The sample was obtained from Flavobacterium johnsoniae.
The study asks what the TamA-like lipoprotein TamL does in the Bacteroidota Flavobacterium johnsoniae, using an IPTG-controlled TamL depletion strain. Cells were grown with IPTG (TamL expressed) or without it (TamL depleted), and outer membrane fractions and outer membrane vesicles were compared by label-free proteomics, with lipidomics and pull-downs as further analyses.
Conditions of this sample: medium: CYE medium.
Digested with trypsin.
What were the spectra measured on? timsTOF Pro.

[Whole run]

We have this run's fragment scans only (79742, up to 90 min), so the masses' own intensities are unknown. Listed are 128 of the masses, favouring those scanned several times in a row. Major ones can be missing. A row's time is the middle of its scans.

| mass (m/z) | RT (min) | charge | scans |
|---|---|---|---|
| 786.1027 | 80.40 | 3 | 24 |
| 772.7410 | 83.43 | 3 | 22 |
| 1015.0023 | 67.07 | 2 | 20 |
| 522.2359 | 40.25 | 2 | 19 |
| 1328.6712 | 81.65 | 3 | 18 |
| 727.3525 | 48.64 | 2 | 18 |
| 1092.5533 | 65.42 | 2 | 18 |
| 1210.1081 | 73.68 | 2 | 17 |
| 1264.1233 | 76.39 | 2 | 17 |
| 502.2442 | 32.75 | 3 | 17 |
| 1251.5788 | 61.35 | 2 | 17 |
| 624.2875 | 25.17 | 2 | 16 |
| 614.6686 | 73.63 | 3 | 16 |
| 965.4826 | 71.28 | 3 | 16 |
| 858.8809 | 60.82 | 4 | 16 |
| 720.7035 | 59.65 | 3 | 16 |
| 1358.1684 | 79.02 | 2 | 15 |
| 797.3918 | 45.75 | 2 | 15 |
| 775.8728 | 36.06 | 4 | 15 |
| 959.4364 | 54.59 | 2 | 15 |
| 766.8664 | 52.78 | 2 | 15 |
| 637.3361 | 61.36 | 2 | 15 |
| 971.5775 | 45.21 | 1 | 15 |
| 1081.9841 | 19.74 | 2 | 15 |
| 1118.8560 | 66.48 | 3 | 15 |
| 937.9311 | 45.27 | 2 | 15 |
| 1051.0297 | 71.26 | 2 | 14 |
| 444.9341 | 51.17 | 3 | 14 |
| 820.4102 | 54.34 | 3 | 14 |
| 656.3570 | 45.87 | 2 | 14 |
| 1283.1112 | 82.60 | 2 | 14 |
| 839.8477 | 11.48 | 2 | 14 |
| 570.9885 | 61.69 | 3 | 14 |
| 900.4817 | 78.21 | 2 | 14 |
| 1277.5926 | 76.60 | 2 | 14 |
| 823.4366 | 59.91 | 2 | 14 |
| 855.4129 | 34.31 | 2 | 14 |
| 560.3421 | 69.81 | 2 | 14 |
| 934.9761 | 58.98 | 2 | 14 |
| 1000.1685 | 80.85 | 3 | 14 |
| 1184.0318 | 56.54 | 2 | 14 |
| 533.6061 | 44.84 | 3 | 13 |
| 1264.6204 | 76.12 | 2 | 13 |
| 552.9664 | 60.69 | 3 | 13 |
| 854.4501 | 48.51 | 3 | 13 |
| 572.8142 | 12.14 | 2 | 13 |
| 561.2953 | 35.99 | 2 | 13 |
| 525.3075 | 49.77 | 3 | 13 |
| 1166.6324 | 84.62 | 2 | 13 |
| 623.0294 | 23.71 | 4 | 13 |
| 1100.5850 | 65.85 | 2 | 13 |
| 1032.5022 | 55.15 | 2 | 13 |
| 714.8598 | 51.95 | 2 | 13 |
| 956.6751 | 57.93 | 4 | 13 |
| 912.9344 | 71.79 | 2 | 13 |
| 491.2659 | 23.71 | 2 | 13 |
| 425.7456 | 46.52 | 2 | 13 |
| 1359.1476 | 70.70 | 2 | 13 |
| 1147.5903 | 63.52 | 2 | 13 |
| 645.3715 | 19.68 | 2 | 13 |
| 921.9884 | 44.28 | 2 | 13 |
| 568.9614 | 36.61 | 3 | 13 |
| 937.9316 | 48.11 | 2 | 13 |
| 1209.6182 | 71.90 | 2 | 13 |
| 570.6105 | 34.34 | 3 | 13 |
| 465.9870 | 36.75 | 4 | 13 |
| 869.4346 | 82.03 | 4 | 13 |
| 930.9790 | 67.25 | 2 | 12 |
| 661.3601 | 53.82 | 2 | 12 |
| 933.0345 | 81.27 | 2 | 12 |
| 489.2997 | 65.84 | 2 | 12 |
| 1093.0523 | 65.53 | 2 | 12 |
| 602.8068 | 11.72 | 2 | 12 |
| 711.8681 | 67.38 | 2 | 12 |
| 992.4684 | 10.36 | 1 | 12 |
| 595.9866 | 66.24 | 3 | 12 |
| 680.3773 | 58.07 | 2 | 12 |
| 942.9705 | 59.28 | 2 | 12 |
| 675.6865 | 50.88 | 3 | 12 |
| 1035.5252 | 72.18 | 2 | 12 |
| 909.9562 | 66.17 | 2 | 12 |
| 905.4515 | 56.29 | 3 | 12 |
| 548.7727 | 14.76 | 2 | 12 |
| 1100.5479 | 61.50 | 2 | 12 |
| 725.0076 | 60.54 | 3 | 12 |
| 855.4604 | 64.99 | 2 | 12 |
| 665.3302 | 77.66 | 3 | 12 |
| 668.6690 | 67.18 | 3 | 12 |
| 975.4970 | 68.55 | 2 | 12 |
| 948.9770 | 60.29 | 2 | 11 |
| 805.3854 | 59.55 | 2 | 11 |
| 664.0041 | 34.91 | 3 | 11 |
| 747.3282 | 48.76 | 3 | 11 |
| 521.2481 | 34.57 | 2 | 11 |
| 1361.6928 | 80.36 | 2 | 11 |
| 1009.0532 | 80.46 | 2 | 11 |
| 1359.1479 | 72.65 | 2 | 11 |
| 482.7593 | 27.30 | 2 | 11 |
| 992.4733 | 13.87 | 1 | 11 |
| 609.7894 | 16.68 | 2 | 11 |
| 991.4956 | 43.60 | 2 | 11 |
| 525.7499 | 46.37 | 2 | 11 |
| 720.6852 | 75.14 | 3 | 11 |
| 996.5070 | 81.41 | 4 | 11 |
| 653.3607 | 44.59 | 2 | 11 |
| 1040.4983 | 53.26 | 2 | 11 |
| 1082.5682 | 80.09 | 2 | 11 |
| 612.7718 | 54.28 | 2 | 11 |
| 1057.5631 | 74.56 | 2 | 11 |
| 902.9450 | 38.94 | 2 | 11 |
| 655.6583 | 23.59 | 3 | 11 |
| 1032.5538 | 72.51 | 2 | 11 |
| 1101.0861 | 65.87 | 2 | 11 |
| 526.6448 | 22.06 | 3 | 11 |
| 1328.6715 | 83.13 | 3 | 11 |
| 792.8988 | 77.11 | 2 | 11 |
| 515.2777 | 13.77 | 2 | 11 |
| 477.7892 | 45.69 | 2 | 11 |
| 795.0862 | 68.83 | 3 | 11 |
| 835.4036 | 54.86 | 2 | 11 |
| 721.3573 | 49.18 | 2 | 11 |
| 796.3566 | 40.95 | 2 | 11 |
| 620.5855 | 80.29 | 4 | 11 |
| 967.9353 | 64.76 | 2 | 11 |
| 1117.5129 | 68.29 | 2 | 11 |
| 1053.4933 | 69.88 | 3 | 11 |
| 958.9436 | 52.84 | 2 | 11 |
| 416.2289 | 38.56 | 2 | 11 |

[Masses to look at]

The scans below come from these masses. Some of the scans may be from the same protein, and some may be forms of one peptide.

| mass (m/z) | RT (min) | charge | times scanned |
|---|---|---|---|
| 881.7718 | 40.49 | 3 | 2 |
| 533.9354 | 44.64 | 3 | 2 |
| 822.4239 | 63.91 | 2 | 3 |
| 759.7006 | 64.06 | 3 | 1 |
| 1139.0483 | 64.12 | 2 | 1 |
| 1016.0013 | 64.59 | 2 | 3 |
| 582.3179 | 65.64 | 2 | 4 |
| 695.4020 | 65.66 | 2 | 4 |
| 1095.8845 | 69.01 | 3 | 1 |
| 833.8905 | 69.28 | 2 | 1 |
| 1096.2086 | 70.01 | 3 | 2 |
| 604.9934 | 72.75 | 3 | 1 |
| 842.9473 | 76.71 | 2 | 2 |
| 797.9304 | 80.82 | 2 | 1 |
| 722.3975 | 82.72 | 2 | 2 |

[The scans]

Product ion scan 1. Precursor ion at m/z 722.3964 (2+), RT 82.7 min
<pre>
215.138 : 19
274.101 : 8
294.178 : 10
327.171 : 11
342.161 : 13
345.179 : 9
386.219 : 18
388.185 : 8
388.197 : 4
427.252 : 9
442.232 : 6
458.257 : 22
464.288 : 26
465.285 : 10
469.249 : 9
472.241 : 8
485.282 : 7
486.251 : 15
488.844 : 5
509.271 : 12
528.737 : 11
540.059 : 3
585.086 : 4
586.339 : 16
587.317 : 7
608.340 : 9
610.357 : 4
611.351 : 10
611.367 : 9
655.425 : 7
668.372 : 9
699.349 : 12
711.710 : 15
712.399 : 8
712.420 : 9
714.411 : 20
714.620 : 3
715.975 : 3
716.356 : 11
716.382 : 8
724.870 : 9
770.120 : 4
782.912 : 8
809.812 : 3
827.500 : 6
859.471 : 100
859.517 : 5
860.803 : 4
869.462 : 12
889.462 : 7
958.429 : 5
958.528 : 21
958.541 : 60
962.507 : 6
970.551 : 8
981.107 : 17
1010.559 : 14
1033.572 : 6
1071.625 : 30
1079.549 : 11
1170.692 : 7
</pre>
Identified fragments:
ion	m/z
y(2) +FK	294.178
y(4) +IG	464.288
y(5) +F	611.351
y(6) +T	712.399
y(7) +F	859.471
y(8) +V	958.541
y(9) +L	1071.625
y(10) +V	1170.692
b(3) +TGD	274.101
b(5) +VL	486.251
b(9)-H2O	962.507
a(5)	458.257
int DVLV	427.252
int FTFI	509.271
Rank 1: TGDVLVFTFIGFK
Posterior probability: 0.99
Could also be: none
From: SusC-like TonB-dependent receptor (Fjoh_0782, A5FLW0)

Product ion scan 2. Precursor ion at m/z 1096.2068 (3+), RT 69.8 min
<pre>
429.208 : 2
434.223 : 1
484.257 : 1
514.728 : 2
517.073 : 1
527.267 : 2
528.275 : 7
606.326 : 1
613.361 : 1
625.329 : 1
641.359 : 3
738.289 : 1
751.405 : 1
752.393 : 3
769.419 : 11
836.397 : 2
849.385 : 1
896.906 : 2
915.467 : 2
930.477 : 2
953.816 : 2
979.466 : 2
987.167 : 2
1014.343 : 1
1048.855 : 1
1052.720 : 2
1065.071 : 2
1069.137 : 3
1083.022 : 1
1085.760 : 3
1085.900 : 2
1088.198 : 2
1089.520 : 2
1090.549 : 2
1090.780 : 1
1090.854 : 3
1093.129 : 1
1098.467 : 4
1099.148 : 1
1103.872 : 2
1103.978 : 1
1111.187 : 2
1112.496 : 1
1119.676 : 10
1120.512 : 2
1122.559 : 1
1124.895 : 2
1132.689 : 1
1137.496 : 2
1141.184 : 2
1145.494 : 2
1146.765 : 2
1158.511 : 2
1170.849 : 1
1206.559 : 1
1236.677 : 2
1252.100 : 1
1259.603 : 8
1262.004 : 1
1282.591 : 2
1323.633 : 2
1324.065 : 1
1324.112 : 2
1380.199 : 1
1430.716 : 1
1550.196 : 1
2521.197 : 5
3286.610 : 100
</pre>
Identified fragments:
ion	m/z
y(4)	434.223
y(20)(2+)	1083.022
y(24)(2+)	1259.603
y(25)(2+) +Q	1323.633
b(5)	429.208
b(6) +V	528.275
b(7) +L	641.359
b(8) +Q	769.419
b(8)-H2O	751.405
b(8)-NH3	752.393
a(7)	613.361
p-NH3(3+)	1090.549
p	3286.610
Rank 1: SANGVVLQPNAAPGDIIYVNTN[Deamidated]GDDKIDATDK
Posterior probability: 0.45
Could also be: SANGVVLQPNAAPGDIIYVN[Deamidated]TNGDDKIDATDK 0.10
The peaks do not settle the modification site.
From: SusC-like TonB-dependent receptor (Fjoh_0782, A5FLW0), if the peptide is right

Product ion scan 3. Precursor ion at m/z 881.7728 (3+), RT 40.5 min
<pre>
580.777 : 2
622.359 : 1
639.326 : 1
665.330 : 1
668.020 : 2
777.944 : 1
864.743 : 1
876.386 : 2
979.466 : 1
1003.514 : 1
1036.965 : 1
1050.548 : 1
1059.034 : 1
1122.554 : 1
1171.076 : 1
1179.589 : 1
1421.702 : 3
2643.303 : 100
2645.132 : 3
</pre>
Identified fragments:
ion	m/z
y(19)(2+)	1122.554
b(6)	665.330
b(10)	1050.548
b(13) +NKE	1421.702
b(18)(2+)	1003.514
b(21)(2+) +TAY	1171.076
p	2643.303
Rank 1: NTALQHSQAVNKEWGNVQTAYQR
Posterior probability: 0.90
Could also be: none
From: LemA protein (SAMN05444388_113102, A0A1M6S338)

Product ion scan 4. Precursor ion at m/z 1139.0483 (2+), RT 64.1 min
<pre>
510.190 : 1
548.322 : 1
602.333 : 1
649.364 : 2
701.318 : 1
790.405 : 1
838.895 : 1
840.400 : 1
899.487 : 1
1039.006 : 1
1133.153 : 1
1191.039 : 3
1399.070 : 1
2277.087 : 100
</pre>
Identified fragments:
ion	m/z
y(4)	548.322
y(5) +T	649.364
y(14)(2+)	838.895
p	2277.087
Rank 1: TTLGLDYYAGEGHSYTPIYR
Posterior probability: 0.60
Could also be: none
From: SusC-like TonB-dependent receptor (Fjoh_0782, A5FLW0), if the peptide is right

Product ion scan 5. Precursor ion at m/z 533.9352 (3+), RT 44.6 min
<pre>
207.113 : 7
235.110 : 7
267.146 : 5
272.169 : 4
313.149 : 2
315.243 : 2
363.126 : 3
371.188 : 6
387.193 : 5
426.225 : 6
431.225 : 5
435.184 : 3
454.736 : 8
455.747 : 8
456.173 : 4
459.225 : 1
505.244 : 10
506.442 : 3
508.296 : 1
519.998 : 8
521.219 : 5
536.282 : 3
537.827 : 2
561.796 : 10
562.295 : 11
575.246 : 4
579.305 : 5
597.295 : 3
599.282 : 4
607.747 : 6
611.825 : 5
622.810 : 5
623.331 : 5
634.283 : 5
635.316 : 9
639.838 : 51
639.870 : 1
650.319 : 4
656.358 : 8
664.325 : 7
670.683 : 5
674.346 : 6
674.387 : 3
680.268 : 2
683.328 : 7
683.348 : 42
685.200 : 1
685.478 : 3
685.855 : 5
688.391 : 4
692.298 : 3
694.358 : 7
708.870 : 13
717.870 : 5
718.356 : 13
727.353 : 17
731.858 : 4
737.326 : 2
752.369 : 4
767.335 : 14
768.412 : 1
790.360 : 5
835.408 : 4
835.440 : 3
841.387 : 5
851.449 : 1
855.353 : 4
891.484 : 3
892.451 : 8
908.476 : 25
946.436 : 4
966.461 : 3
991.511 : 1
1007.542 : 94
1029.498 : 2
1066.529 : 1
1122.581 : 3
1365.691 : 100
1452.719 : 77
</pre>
Identified fragments:
ion	m/z
y(2) +PR	272.169
y(5) +YPR	688.391
y(6) +Y	851.449
y(6)(2+)	426.225
y(7) +G	908.476
y(7)(2+)	454.736
y(8) +V	1007.542
y(9) +D	1122.581
y(9)(2+)	561.796
y(11)(2+) +GV	639.838
y(12) +S	1365.691
y(12)(2+)	683.348
y(13) +S	1452.719
b(2) +FS	235.110
y(4)-NH3	508.296
y(12)-H2O(2+)	674.346
y(13)-H2O(2+)	717.870
y(13)-NH3(2+)	718.356
b(6)-H2O	575.246
a(2)	207.113
y(9)(2+) isotope	562.295
Rank 1: FSSGVDVGYYPRPR
Posterior probability: 0.99
Could also be: none
From: SusC-like TonB-dependent receptor (Fjoh_0782, A5FLW0)

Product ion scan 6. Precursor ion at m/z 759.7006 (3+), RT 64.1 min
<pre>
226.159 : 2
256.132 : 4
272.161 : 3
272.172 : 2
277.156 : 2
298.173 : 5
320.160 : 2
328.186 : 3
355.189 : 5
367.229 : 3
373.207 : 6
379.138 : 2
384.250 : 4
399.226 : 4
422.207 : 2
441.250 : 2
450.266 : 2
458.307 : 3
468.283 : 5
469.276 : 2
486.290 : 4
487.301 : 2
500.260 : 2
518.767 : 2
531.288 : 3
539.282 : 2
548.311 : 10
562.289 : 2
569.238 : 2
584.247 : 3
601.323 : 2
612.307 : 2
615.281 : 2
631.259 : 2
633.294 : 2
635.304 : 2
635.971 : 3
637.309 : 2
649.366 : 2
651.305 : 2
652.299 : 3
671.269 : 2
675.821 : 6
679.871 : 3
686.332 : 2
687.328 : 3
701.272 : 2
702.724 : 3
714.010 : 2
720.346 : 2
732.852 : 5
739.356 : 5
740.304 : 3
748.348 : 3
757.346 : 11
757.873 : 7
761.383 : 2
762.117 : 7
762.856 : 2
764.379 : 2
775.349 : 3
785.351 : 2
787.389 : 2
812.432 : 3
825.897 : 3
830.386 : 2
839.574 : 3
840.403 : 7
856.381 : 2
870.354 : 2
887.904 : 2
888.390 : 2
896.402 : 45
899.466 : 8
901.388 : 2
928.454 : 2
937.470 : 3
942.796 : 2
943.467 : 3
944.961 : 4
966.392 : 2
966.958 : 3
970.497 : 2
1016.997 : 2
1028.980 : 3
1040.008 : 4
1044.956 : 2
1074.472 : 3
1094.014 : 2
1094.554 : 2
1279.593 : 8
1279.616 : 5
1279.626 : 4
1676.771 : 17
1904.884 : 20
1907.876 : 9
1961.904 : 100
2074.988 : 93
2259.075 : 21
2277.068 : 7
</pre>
Identified fragments:
ion	m/z
y(4)	548.311
y(5) +T	649.366
y(6) +Y	812.432
y(7) +S	899.466
y(8)(2+) +H	518.767
y(11) +GEG	1279.616
y(12)(2+) +A	675.821
y(13)(2+) +Y	757.346
y(14) +Y	1676.771
y(15)(2+) +D	896.402
y(16) +L	1904.884
y(17) +G	1961.904
y(18) +L	2074.988
b(4)	373.207
b(5) +L	486.290
b(6) +D	601.323
b(7) +Y	764.379
y(4)-NH3	531.288
y(13)-H2O(2+)	748.348
y(14)-NH3(2+)	830.386
y(15)-NH3(2+)	887.904
y(18)-H2O(2+)	1028.980
b(3)-H2O	298.173
b(5)-H2O	468.283
b(16)-H2O(2+)	856.381
p	2277.068
int TLG	272.161
int IY	277.156
int LGLD	399.226
Rank 1: TTLGLDYYAGEGHSYTPIYR
Posterior probability: 0.99
Could also be: none
From: SusC-like TonB-dependent receptor (Fjoh_0782, A5FLW0)

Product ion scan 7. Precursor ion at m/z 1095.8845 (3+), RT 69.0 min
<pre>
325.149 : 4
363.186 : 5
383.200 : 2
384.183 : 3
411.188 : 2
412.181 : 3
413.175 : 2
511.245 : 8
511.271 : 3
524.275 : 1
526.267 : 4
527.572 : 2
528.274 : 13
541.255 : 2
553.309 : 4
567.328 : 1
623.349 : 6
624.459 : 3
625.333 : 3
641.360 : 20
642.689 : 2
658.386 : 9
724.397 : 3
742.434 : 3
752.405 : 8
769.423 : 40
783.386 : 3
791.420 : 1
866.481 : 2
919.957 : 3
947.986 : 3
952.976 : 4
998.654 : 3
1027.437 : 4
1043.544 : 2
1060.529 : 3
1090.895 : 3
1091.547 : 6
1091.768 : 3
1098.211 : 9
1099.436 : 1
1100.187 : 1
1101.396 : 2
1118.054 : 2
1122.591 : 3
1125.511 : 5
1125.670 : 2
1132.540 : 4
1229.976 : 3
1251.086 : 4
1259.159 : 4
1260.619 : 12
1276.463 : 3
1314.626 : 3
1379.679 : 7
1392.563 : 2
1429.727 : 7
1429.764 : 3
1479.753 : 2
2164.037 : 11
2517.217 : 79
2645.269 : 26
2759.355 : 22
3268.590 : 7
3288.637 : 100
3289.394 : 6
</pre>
Identified fragments:
ion	m/z
y(3) +TDK	363.186
y(17)(2+)	947.986
y(20) +PGD	2164.037
y(21)(2+) +A	1118.054
y(24) +PNA	2517.217
y(25) +Q	2645.269
y(26)(2+) +L	1379.679
b(6)	528.274
b(7) +L	641.360
b(8) +Q	769.423
b(9) +P	866.481
b(12) +NAA	1122.591
y(25)-NH3(2+)	1314.626
b(5)-NH3	412.181
b(6)-NH3	511.245
b(7)-H2O	623.349
b(8)-NH3	752.405
Rank 1: SANGVVLQPNAAPGDIIYVNTNGDDKIDATDK
Posterior probability: 0.90
Could also be: none
From: SusC-like TonB-dependent receptor (Fjoh_0782, A5FLW0)

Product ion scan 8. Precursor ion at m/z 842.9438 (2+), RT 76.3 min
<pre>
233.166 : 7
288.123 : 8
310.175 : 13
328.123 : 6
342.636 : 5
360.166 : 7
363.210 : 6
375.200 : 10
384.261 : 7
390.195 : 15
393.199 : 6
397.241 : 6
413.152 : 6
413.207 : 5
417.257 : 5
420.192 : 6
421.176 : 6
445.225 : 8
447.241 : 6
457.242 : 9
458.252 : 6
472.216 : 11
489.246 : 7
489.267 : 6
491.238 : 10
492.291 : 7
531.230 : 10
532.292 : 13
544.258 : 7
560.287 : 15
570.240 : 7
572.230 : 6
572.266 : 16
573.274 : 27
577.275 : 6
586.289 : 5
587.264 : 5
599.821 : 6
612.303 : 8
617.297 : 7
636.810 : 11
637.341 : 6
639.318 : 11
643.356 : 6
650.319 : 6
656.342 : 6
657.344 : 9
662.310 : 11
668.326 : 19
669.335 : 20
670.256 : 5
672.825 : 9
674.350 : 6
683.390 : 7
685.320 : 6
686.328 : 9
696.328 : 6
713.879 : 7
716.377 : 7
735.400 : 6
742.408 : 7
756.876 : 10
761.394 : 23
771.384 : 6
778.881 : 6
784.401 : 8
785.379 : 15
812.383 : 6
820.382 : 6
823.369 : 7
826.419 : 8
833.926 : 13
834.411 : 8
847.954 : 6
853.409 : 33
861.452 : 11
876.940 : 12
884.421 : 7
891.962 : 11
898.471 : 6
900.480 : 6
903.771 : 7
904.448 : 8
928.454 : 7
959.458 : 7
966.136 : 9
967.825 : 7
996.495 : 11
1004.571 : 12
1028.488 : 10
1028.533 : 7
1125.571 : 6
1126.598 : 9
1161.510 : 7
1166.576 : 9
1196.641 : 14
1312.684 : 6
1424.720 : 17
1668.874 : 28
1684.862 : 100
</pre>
Identified fragments:
ion	m/z
y(2) +YK	310.175
y(3) +F	457.242
y(4) +D	572.266
y(6) +NV	785.379
y(7) +L	898.471
y(10) +ALN	1196.641
y(12) +NN	1424.720
b(3) +FLN	375.200
b(4) +N	489.246
b(5) +A	560.287
b(8) +LNL	900.480
b(4)-NH3	472.216
b(6)-NH3	656.342
a(2)	233.166
p-H2O(2+)	833.926
p-NH3(2+)	834.411
p	1684.862
Rank 1: FLNNALNLNVDFYK
Posterior probability: 0.99
Could also be: none
From: SusC-like TonB-dependent receptor (Fjoh_0782, A5FLW0)

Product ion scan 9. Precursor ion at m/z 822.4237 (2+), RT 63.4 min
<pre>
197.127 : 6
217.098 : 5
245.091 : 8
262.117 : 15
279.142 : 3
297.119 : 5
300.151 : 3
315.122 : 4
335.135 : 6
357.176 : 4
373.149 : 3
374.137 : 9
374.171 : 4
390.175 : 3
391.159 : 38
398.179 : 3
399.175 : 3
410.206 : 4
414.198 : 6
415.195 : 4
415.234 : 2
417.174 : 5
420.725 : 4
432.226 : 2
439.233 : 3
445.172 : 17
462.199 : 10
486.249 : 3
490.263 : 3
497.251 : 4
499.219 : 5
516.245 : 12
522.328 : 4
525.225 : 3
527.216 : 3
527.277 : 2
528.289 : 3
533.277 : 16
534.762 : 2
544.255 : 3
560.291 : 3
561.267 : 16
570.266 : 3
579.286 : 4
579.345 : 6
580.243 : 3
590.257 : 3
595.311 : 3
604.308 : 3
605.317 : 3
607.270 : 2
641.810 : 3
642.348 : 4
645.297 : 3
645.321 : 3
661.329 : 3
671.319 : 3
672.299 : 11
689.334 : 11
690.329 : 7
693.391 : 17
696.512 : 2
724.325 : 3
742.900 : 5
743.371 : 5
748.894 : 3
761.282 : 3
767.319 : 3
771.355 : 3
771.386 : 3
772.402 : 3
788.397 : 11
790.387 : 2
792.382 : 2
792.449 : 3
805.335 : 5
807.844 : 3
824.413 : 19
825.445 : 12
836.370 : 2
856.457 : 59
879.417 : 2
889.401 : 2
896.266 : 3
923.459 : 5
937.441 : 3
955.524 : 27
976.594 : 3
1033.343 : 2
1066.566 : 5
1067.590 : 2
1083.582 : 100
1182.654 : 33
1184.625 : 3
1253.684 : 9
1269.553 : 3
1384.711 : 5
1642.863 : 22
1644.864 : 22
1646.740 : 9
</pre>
Identified fragments:
ion	m/z
y(4)	522.328
y(5) +G	579.345
y(6) +N	693.391
y(7) +Y	856.457
y(8) +V	955.524
y(9) +Q	1083.582
y(10) +V	1182.654
y(11) +A	1253.684
y(13)(2+) +NE	748.894
b(2) +FN	262.117
b(3) +E	391.159
b(4) +A	462.199
b(5) +V	561.267
b(6) +Q	689.334
b(7) +V	788.397
y(9)-NH3	1066.566
b(2)-NH3	245.091
b(3)-H2O	373.149
b(3)-NH3	374.137
b(4)-NH3	445.172
b(6)-H2O	671.319
b(6)-NH3	672.299
b(7)-NH3	771.355
a(6)	661.329
int YNG	335.135
int NEAV	414.198
int VQVY	490.263
Rank 1: FNEAVQVYNGYVLK
Posterior probability: 0.99
Could also be: none
From: LemA protein (SAMN05444388_113102, A0A1M6S338)

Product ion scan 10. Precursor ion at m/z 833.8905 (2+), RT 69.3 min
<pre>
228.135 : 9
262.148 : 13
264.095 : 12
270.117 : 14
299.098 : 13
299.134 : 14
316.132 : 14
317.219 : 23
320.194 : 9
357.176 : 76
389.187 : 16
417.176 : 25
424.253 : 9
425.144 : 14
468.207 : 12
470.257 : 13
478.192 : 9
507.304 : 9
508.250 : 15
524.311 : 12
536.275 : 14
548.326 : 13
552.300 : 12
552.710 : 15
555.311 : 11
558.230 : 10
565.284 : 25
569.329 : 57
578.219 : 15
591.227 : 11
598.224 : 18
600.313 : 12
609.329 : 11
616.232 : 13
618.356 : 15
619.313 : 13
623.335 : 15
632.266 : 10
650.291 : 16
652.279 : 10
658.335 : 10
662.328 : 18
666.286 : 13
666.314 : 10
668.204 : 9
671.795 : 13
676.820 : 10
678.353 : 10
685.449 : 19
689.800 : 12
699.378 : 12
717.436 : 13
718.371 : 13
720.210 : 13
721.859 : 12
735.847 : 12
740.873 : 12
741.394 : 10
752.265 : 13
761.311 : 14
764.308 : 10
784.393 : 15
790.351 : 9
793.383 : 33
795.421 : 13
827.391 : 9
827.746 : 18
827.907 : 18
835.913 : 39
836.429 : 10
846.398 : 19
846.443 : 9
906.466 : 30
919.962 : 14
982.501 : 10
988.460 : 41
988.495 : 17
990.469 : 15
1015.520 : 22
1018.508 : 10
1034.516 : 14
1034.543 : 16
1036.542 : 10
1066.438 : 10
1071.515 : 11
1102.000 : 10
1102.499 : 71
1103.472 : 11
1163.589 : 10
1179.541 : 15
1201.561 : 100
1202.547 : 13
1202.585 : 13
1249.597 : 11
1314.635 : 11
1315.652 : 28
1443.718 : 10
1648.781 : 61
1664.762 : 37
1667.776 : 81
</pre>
Identified fragments:
ion	m/z
y(4)	508.250
y(6) +LG	678.353
y(7) +D	793.383
y(8) +I	906.466
y(9) +Q	1034.516
y(10) +E	1163.589
b(2) +WE	316.132
b(3) +T	417.176
b(6) +SEQ	761.311
b(9) +IDL	1102.499
a(3)	389.187
Rank 1: WETSEQIDLGFDAR
Posterior probability: 0.90
Could also be: none
From: SusC-like TonB-dependent receptor (Fjoh_0782, A5FLW0)

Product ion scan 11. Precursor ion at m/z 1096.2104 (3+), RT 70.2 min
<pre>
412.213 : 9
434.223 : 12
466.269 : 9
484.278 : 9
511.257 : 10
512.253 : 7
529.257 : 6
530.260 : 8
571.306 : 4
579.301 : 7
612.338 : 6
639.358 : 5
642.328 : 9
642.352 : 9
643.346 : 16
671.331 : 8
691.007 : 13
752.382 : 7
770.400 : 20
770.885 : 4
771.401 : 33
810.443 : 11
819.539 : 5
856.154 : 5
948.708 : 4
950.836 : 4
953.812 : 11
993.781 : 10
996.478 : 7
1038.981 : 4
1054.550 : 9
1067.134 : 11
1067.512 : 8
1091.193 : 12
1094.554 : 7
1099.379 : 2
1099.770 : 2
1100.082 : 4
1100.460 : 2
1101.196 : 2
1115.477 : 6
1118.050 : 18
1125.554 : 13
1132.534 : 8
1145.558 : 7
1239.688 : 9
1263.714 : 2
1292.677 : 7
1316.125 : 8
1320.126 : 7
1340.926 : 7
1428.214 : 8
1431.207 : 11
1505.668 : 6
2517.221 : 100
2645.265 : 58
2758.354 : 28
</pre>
Compared with scan 7, the neutral mass is about 0.98 Da heavier. Recurring here: that scan's y(21)(2+), y(24) and y(25). Moved by the same mass: that scan's b(6) to 529.257, b(7) to 642.352, b(8) to 770.400.
Identified fragments:
ion	m/z
y(4)	434.223
y(21)(2+)	1118.050
y(24) +PNA	2517.221
y(25) +Q	2645.265
y(26) +L	2758.354
b(6)	529.257
b(7) +L	642.352
b(8) +Q	770.400
y(10)-H2O(2+)	530.260
y(18)-H2O(2+)	996.478
b(6)-H2O	511.257
b(8)-H2O	752.382
Rank 1: SAN[Deamidated]GVVLQPNAAPGDIIYVNTNGDDKIDATDK
Posterior probability: 0.55
Could also be: none
From: SusC-like TonB-dependent receptor (Fjoh_0782, A5FLW0), if the peptide is right

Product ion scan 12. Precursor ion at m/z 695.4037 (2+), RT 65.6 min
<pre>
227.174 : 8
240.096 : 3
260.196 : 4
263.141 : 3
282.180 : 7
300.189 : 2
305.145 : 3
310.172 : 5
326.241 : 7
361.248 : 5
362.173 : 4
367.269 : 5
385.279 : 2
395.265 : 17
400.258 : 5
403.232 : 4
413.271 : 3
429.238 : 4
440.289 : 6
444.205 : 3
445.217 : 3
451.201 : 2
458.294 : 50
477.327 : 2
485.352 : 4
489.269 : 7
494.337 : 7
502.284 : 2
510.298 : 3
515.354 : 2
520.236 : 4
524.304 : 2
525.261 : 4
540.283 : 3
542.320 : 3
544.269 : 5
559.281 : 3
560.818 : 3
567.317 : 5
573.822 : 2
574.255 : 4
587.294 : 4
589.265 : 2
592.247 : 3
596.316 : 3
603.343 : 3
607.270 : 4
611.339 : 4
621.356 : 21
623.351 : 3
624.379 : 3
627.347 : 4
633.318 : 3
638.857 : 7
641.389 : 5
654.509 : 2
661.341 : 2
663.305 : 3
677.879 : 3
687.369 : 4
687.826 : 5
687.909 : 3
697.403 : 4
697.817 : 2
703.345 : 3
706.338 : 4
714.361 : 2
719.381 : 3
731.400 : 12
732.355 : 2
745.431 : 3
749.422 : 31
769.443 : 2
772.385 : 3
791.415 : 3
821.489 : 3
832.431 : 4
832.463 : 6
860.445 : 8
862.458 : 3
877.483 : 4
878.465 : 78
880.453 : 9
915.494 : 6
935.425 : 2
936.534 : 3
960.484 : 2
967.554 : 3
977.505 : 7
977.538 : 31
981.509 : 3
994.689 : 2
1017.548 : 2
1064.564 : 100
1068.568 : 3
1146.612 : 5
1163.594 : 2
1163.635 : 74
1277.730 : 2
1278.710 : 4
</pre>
Identified fragments:
ion	m/z
y(2) +LK	260.196
y(3) +T	361.248
y(4) +P	458.294
y(5) +Y	621.356
y(6) +Q	749.422
y(7) +E	878.465
y(8) +V	977.538
y(8)(2+)	489.269
y(9) +S	1064.564
y(10) +V	1163.635
y(11)(2+) +L	638.857
b(2) +LL	227.174
b(3) +V	326.241
b(4) +S	413.271
b(6) +VE	641.389
b(7) +Q	769.443
y(4)-H2O	440.289
y(5)-H2O	603.343
y(6)-H2O	731.400
y(7)-H2O	860.445
y(10)-NH3	1146.612
b(4)-H2O	395.265
b(5)-H2O	494.337
b(8)-NH3	915.494
a(4)	385.279
int LVS-H2O	282.180
int LVS	300.189
int YPT	362.173
int SVEQ	444.205
int VEQY	520.236
Rank 1: LLVSVEQYPTLK
Posterior probability: 0.99
Could also be: none
From: LemA protein (SAMN05444388_113102, A0A1M6S338)

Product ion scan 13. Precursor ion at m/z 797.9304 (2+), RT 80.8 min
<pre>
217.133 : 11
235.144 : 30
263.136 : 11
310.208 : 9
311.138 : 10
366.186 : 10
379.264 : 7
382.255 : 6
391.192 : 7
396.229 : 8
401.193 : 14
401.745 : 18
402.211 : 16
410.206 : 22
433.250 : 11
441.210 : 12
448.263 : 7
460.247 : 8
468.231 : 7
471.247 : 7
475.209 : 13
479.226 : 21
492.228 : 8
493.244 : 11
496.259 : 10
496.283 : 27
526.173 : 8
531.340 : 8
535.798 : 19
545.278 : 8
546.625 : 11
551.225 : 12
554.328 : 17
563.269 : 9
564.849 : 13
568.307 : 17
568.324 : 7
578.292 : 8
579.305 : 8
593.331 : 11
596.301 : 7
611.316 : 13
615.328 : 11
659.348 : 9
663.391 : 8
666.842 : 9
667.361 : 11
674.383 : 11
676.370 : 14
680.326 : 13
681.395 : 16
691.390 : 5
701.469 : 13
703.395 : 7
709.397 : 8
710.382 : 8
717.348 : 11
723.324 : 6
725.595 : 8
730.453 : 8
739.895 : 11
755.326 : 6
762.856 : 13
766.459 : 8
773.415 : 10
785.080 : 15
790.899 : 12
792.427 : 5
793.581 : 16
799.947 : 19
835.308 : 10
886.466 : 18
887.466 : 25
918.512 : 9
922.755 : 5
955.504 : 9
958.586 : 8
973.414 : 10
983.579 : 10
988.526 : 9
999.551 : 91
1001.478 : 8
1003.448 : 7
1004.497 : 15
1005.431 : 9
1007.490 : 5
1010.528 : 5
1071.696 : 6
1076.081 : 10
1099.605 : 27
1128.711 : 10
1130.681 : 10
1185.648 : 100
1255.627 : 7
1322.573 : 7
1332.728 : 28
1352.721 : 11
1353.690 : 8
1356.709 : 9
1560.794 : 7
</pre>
Identified fragments:
ion	m/z
y(4)	496.283
y(5) +Y	659.348
y(7) +NL	886.466
y(8) +L	999.551
y(10) +SV	1185.648
y(10)(2+)	593.331
y(11) +F	1332.728
b(2) +VY	263.136
b(3) +F	410.206
b(5) +SV	596.301
b(6) +L	709.397
y(12)-NH3(2+)	739.895
b(4)-H2O	479.226
b(5)-H2O	578.292
b(6)-H2O	691.390
b(8)-H2O	918.512
a(2)	235.144
a(6)	681.395
Rank 1: VYFSVLNLYTFTK
Posterior probability: 0.99
Could also be: none
From: SusC-like TonB-dependent receptor (Fjoh_0782, A5FLW0)

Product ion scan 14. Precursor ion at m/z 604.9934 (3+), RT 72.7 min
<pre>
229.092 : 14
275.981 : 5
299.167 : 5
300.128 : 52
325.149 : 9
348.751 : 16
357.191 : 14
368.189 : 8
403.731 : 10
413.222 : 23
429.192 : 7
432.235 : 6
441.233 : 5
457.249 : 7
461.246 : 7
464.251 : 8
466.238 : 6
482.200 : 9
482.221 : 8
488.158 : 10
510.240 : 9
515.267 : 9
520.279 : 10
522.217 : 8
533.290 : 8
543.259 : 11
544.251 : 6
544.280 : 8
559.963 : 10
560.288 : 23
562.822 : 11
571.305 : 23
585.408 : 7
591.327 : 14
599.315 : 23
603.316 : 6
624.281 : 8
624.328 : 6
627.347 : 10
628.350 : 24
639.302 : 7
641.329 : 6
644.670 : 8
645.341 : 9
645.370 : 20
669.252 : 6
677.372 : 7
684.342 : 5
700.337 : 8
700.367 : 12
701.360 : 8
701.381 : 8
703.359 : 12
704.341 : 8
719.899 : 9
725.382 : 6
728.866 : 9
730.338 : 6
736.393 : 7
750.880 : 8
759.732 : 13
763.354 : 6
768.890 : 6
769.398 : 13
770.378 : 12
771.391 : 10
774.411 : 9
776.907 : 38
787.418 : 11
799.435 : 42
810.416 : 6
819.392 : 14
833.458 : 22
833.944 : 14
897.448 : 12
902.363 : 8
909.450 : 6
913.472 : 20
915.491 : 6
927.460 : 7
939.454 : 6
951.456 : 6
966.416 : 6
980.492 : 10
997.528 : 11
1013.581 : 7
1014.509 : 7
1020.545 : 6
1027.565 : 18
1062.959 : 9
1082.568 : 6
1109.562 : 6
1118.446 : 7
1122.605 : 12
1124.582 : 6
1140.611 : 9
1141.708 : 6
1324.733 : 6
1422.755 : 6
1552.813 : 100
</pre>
Compared with scan 8, this peptide measures about 128.09 Da heavier. Shared peaks include scan 8's b(5). Shifted by that mass: scan 8's y(4) to 700.367 (y(5) here), y(6) to 913.472 (y(7) here), y(10) to 1324.733 (y(11) here), y(12) to 1552.813 (y(13) here).
Identified fragments:
ion	m/z
y(5)	700.367
y(6) +V	799.435
y(7) +N	913.472
y(7)(2+)	457.249
y(9) +NL	1140.611
y(10)(2+) +L	627.347
y(11) +A	1324.733
y(12)(2+) +N	719.899
y(13) +N	1552.813
y(13)(2+)	776.907
y(14)(2+) +L	833.458
b(5)	560.288
b(7) +LN	787.418
b(14)(2+)	833.944
y(9)-H2O	1122.605
b(3)-H2O	357.191
b(5)-NH3	543.259
b(7)-H2O	769.398
b(7)-NH3	770.378
b(9)-NH3	997.528
p-NH3(3+)	599.315
Rank 1: FLNNALNLNVDFYKK
Posterior probability: 0.99
Could also be: none
From: SusC-like TonB-dependent receptor (Fjoh_0782, A5FLW0)

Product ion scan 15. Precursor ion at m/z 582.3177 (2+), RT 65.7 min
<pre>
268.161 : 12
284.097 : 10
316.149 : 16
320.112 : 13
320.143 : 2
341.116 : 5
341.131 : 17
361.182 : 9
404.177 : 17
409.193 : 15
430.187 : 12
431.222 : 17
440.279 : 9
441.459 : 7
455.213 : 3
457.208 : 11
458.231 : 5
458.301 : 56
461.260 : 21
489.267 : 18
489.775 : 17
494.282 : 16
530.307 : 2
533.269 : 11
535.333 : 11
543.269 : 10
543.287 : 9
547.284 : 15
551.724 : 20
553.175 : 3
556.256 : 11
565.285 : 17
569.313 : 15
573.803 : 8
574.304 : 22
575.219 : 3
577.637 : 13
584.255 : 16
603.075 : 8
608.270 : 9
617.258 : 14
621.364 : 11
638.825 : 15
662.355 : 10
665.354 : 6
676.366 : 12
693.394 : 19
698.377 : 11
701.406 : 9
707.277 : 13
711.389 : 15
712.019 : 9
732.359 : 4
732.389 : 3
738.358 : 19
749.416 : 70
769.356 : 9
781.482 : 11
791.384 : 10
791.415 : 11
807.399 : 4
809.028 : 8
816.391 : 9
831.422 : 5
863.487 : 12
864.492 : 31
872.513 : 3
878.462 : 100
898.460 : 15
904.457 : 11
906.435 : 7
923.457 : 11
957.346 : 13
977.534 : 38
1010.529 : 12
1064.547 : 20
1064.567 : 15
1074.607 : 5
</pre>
Relative to scan 12, the neutral mass is about 226.17 Da lighter. The peaks in common include scan 12's y(4), y(5), y(6), y(7), y(8), y(8)(2+) and y(9). Moved by the same mass: scan 12's b(7) to 543.269 (b(5) here).
Identified fragments:
ion	m/z
y(4)	458.301
y(5) +Y	621.364
y(6) +Q	749.416
y(7) +E	878.462
y(8) +V	977.534
y(8)(2+)	489.267
y(9) +S	1064.567
b(5)	543.269
b(8) +YPT	904.457
y(4)-H2O	440.279
y(6)-NH3	732.389
y(7)-NH3(2+)	431.222
b(3)-H2O	268.161
p-NH3(2+)	573.803
int SVE	316.149
Rank 1: VSVEQYPTLK
Posterior probability: 0.99
Could also be: none
From: LemA protein (SAMN05444388_113102, A0A1M6S338)

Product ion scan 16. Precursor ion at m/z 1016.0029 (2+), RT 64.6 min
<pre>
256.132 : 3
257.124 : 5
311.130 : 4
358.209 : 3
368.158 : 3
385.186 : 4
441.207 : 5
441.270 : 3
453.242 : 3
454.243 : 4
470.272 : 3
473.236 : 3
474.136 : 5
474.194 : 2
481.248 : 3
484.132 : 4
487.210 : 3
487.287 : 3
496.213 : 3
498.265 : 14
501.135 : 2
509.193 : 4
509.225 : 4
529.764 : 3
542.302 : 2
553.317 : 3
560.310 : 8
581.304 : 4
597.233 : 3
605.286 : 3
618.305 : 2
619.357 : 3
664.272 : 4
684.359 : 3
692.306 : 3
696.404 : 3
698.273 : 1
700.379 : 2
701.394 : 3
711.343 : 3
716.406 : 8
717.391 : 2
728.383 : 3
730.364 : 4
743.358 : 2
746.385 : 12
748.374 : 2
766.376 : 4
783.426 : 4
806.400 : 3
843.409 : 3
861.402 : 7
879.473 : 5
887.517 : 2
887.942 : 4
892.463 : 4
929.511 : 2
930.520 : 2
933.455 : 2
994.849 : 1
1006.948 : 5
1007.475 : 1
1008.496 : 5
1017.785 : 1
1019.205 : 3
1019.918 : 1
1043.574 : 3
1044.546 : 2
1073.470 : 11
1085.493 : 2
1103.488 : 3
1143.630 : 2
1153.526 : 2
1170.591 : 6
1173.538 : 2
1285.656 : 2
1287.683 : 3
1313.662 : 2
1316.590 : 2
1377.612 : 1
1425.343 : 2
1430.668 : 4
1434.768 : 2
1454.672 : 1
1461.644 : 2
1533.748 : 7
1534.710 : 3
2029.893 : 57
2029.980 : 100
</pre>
Identified fragments:
ion	m/z
y(5)	560.310
y(7) +GV	716.406
y(8) +Y	879.473
y(10) +QY	1170.591
y(13) +TFD	1533.748
y(15)(2+) +QI	887.942
b(4)	257.124
b(5) +Q	385.186
b(6) +I	498.265
b(8) +TF	746.385
b(9) +D	861.402
y(5)-H2O	542.302
b(5)-NH3	368.158
b(6)-NH3	481.248
b(7)-H2O	581.304
b(8)-H2O	728.383
b(9)-H2O	843.409
b(14)-NH3	1454.672
a(6)	470.272
p-NH3(2+)	1007.475
Rank 1: GAAGQITFDQYYGVQSVAR
Posterior probability: 0.90
Could also be: none
From: SusC-like TonB-dependent receptor (Fjoh_0782, A5FLW0)

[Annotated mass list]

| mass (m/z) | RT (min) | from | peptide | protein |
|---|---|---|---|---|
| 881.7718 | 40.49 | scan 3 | NTALQHSQAVNKEWGNVQTAYQR | LemA protein (A0A1M6S338) |
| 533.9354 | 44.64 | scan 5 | FSSGVDVGYYPRPR | SusC-like TonB-dependent receptor (A5FLW0) |
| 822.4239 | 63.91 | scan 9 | FNEAVQVYNGYVLK | LemA protein (A0A1M6S338) |
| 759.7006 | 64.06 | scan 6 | TTLGLDYYAGEGHSYTPIYR | SusC-like TonB-dependent receptor (A5FLW0) |
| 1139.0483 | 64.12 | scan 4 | TTLGLDYYAGEGHSYTPIYR (uncertain) | SusC-like TonB-dependent receptor (A5FLW0), if the peptide is right |
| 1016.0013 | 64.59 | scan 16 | GAAGQITFDQYYGVQSVAR | SusC-like TonB-dependent receptor (A5FLW0) |
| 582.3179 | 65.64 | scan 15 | VSVEQYPTLK | LemA protein (A0A1M6S338) |
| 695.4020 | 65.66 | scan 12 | LLVSVEQYPTLK | LemA protein (A0A1M6S338) |
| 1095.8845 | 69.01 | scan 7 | SANGVVLQPNAAPGDIIYVNTNGDDKIDATDK | SusC-like TonB-dependent receptor (A5FLW0) |
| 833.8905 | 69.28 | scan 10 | WETSEQIDLGFDAR | SusC-like TonB-dependent receptor (A5FLW0) |
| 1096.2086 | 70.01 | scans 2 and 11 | SAN[Deamidated]GVVLQPNAAPGDIIYVNTNGDDKIDATDK (uncertain) | SusC-like TonB-dependent receptor (A5FLW0), if the peptide is right |
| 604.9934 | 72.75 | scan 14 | FLNNALNLNVDFYKK | SusC-like TonB-dependent receptor (A5FLW0) |
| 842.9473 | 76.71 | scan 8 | FLNNALNLNVDFYK | SusC-like TonB-dependent receptor (A5FLW0) |
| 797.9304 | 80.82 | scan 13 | VYFSVLNLYTFTK | SusC-like TonB-dependent receptor (A5FLW0) |
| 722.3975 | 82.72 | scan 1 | TGDVLVFTFIGFK | SusC-like TonB-dependent receptor (A5FLW0) |

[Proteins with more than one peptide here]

- Scans 1, 5, 6, 7, 8, 10, 13, 14 and 16: 9 peptides of SusC-like TonB-dependent receptor (Fjoh_0782, A5FLW0). These scans cover residues 78-90, 242-260, 464-483, 695-723, 839-870, 989-1001 and 1020-1033 of its 1043 residues. Scans 2, 4 and 11 may belong here too.
- Scans 3, 9, 12 and 15: 4 peptides of LemA protein (SAMN05444388_113102, A0A1M6S338). These scans cover residues 27-49, 114-125 and 151-164 of its 194 residues.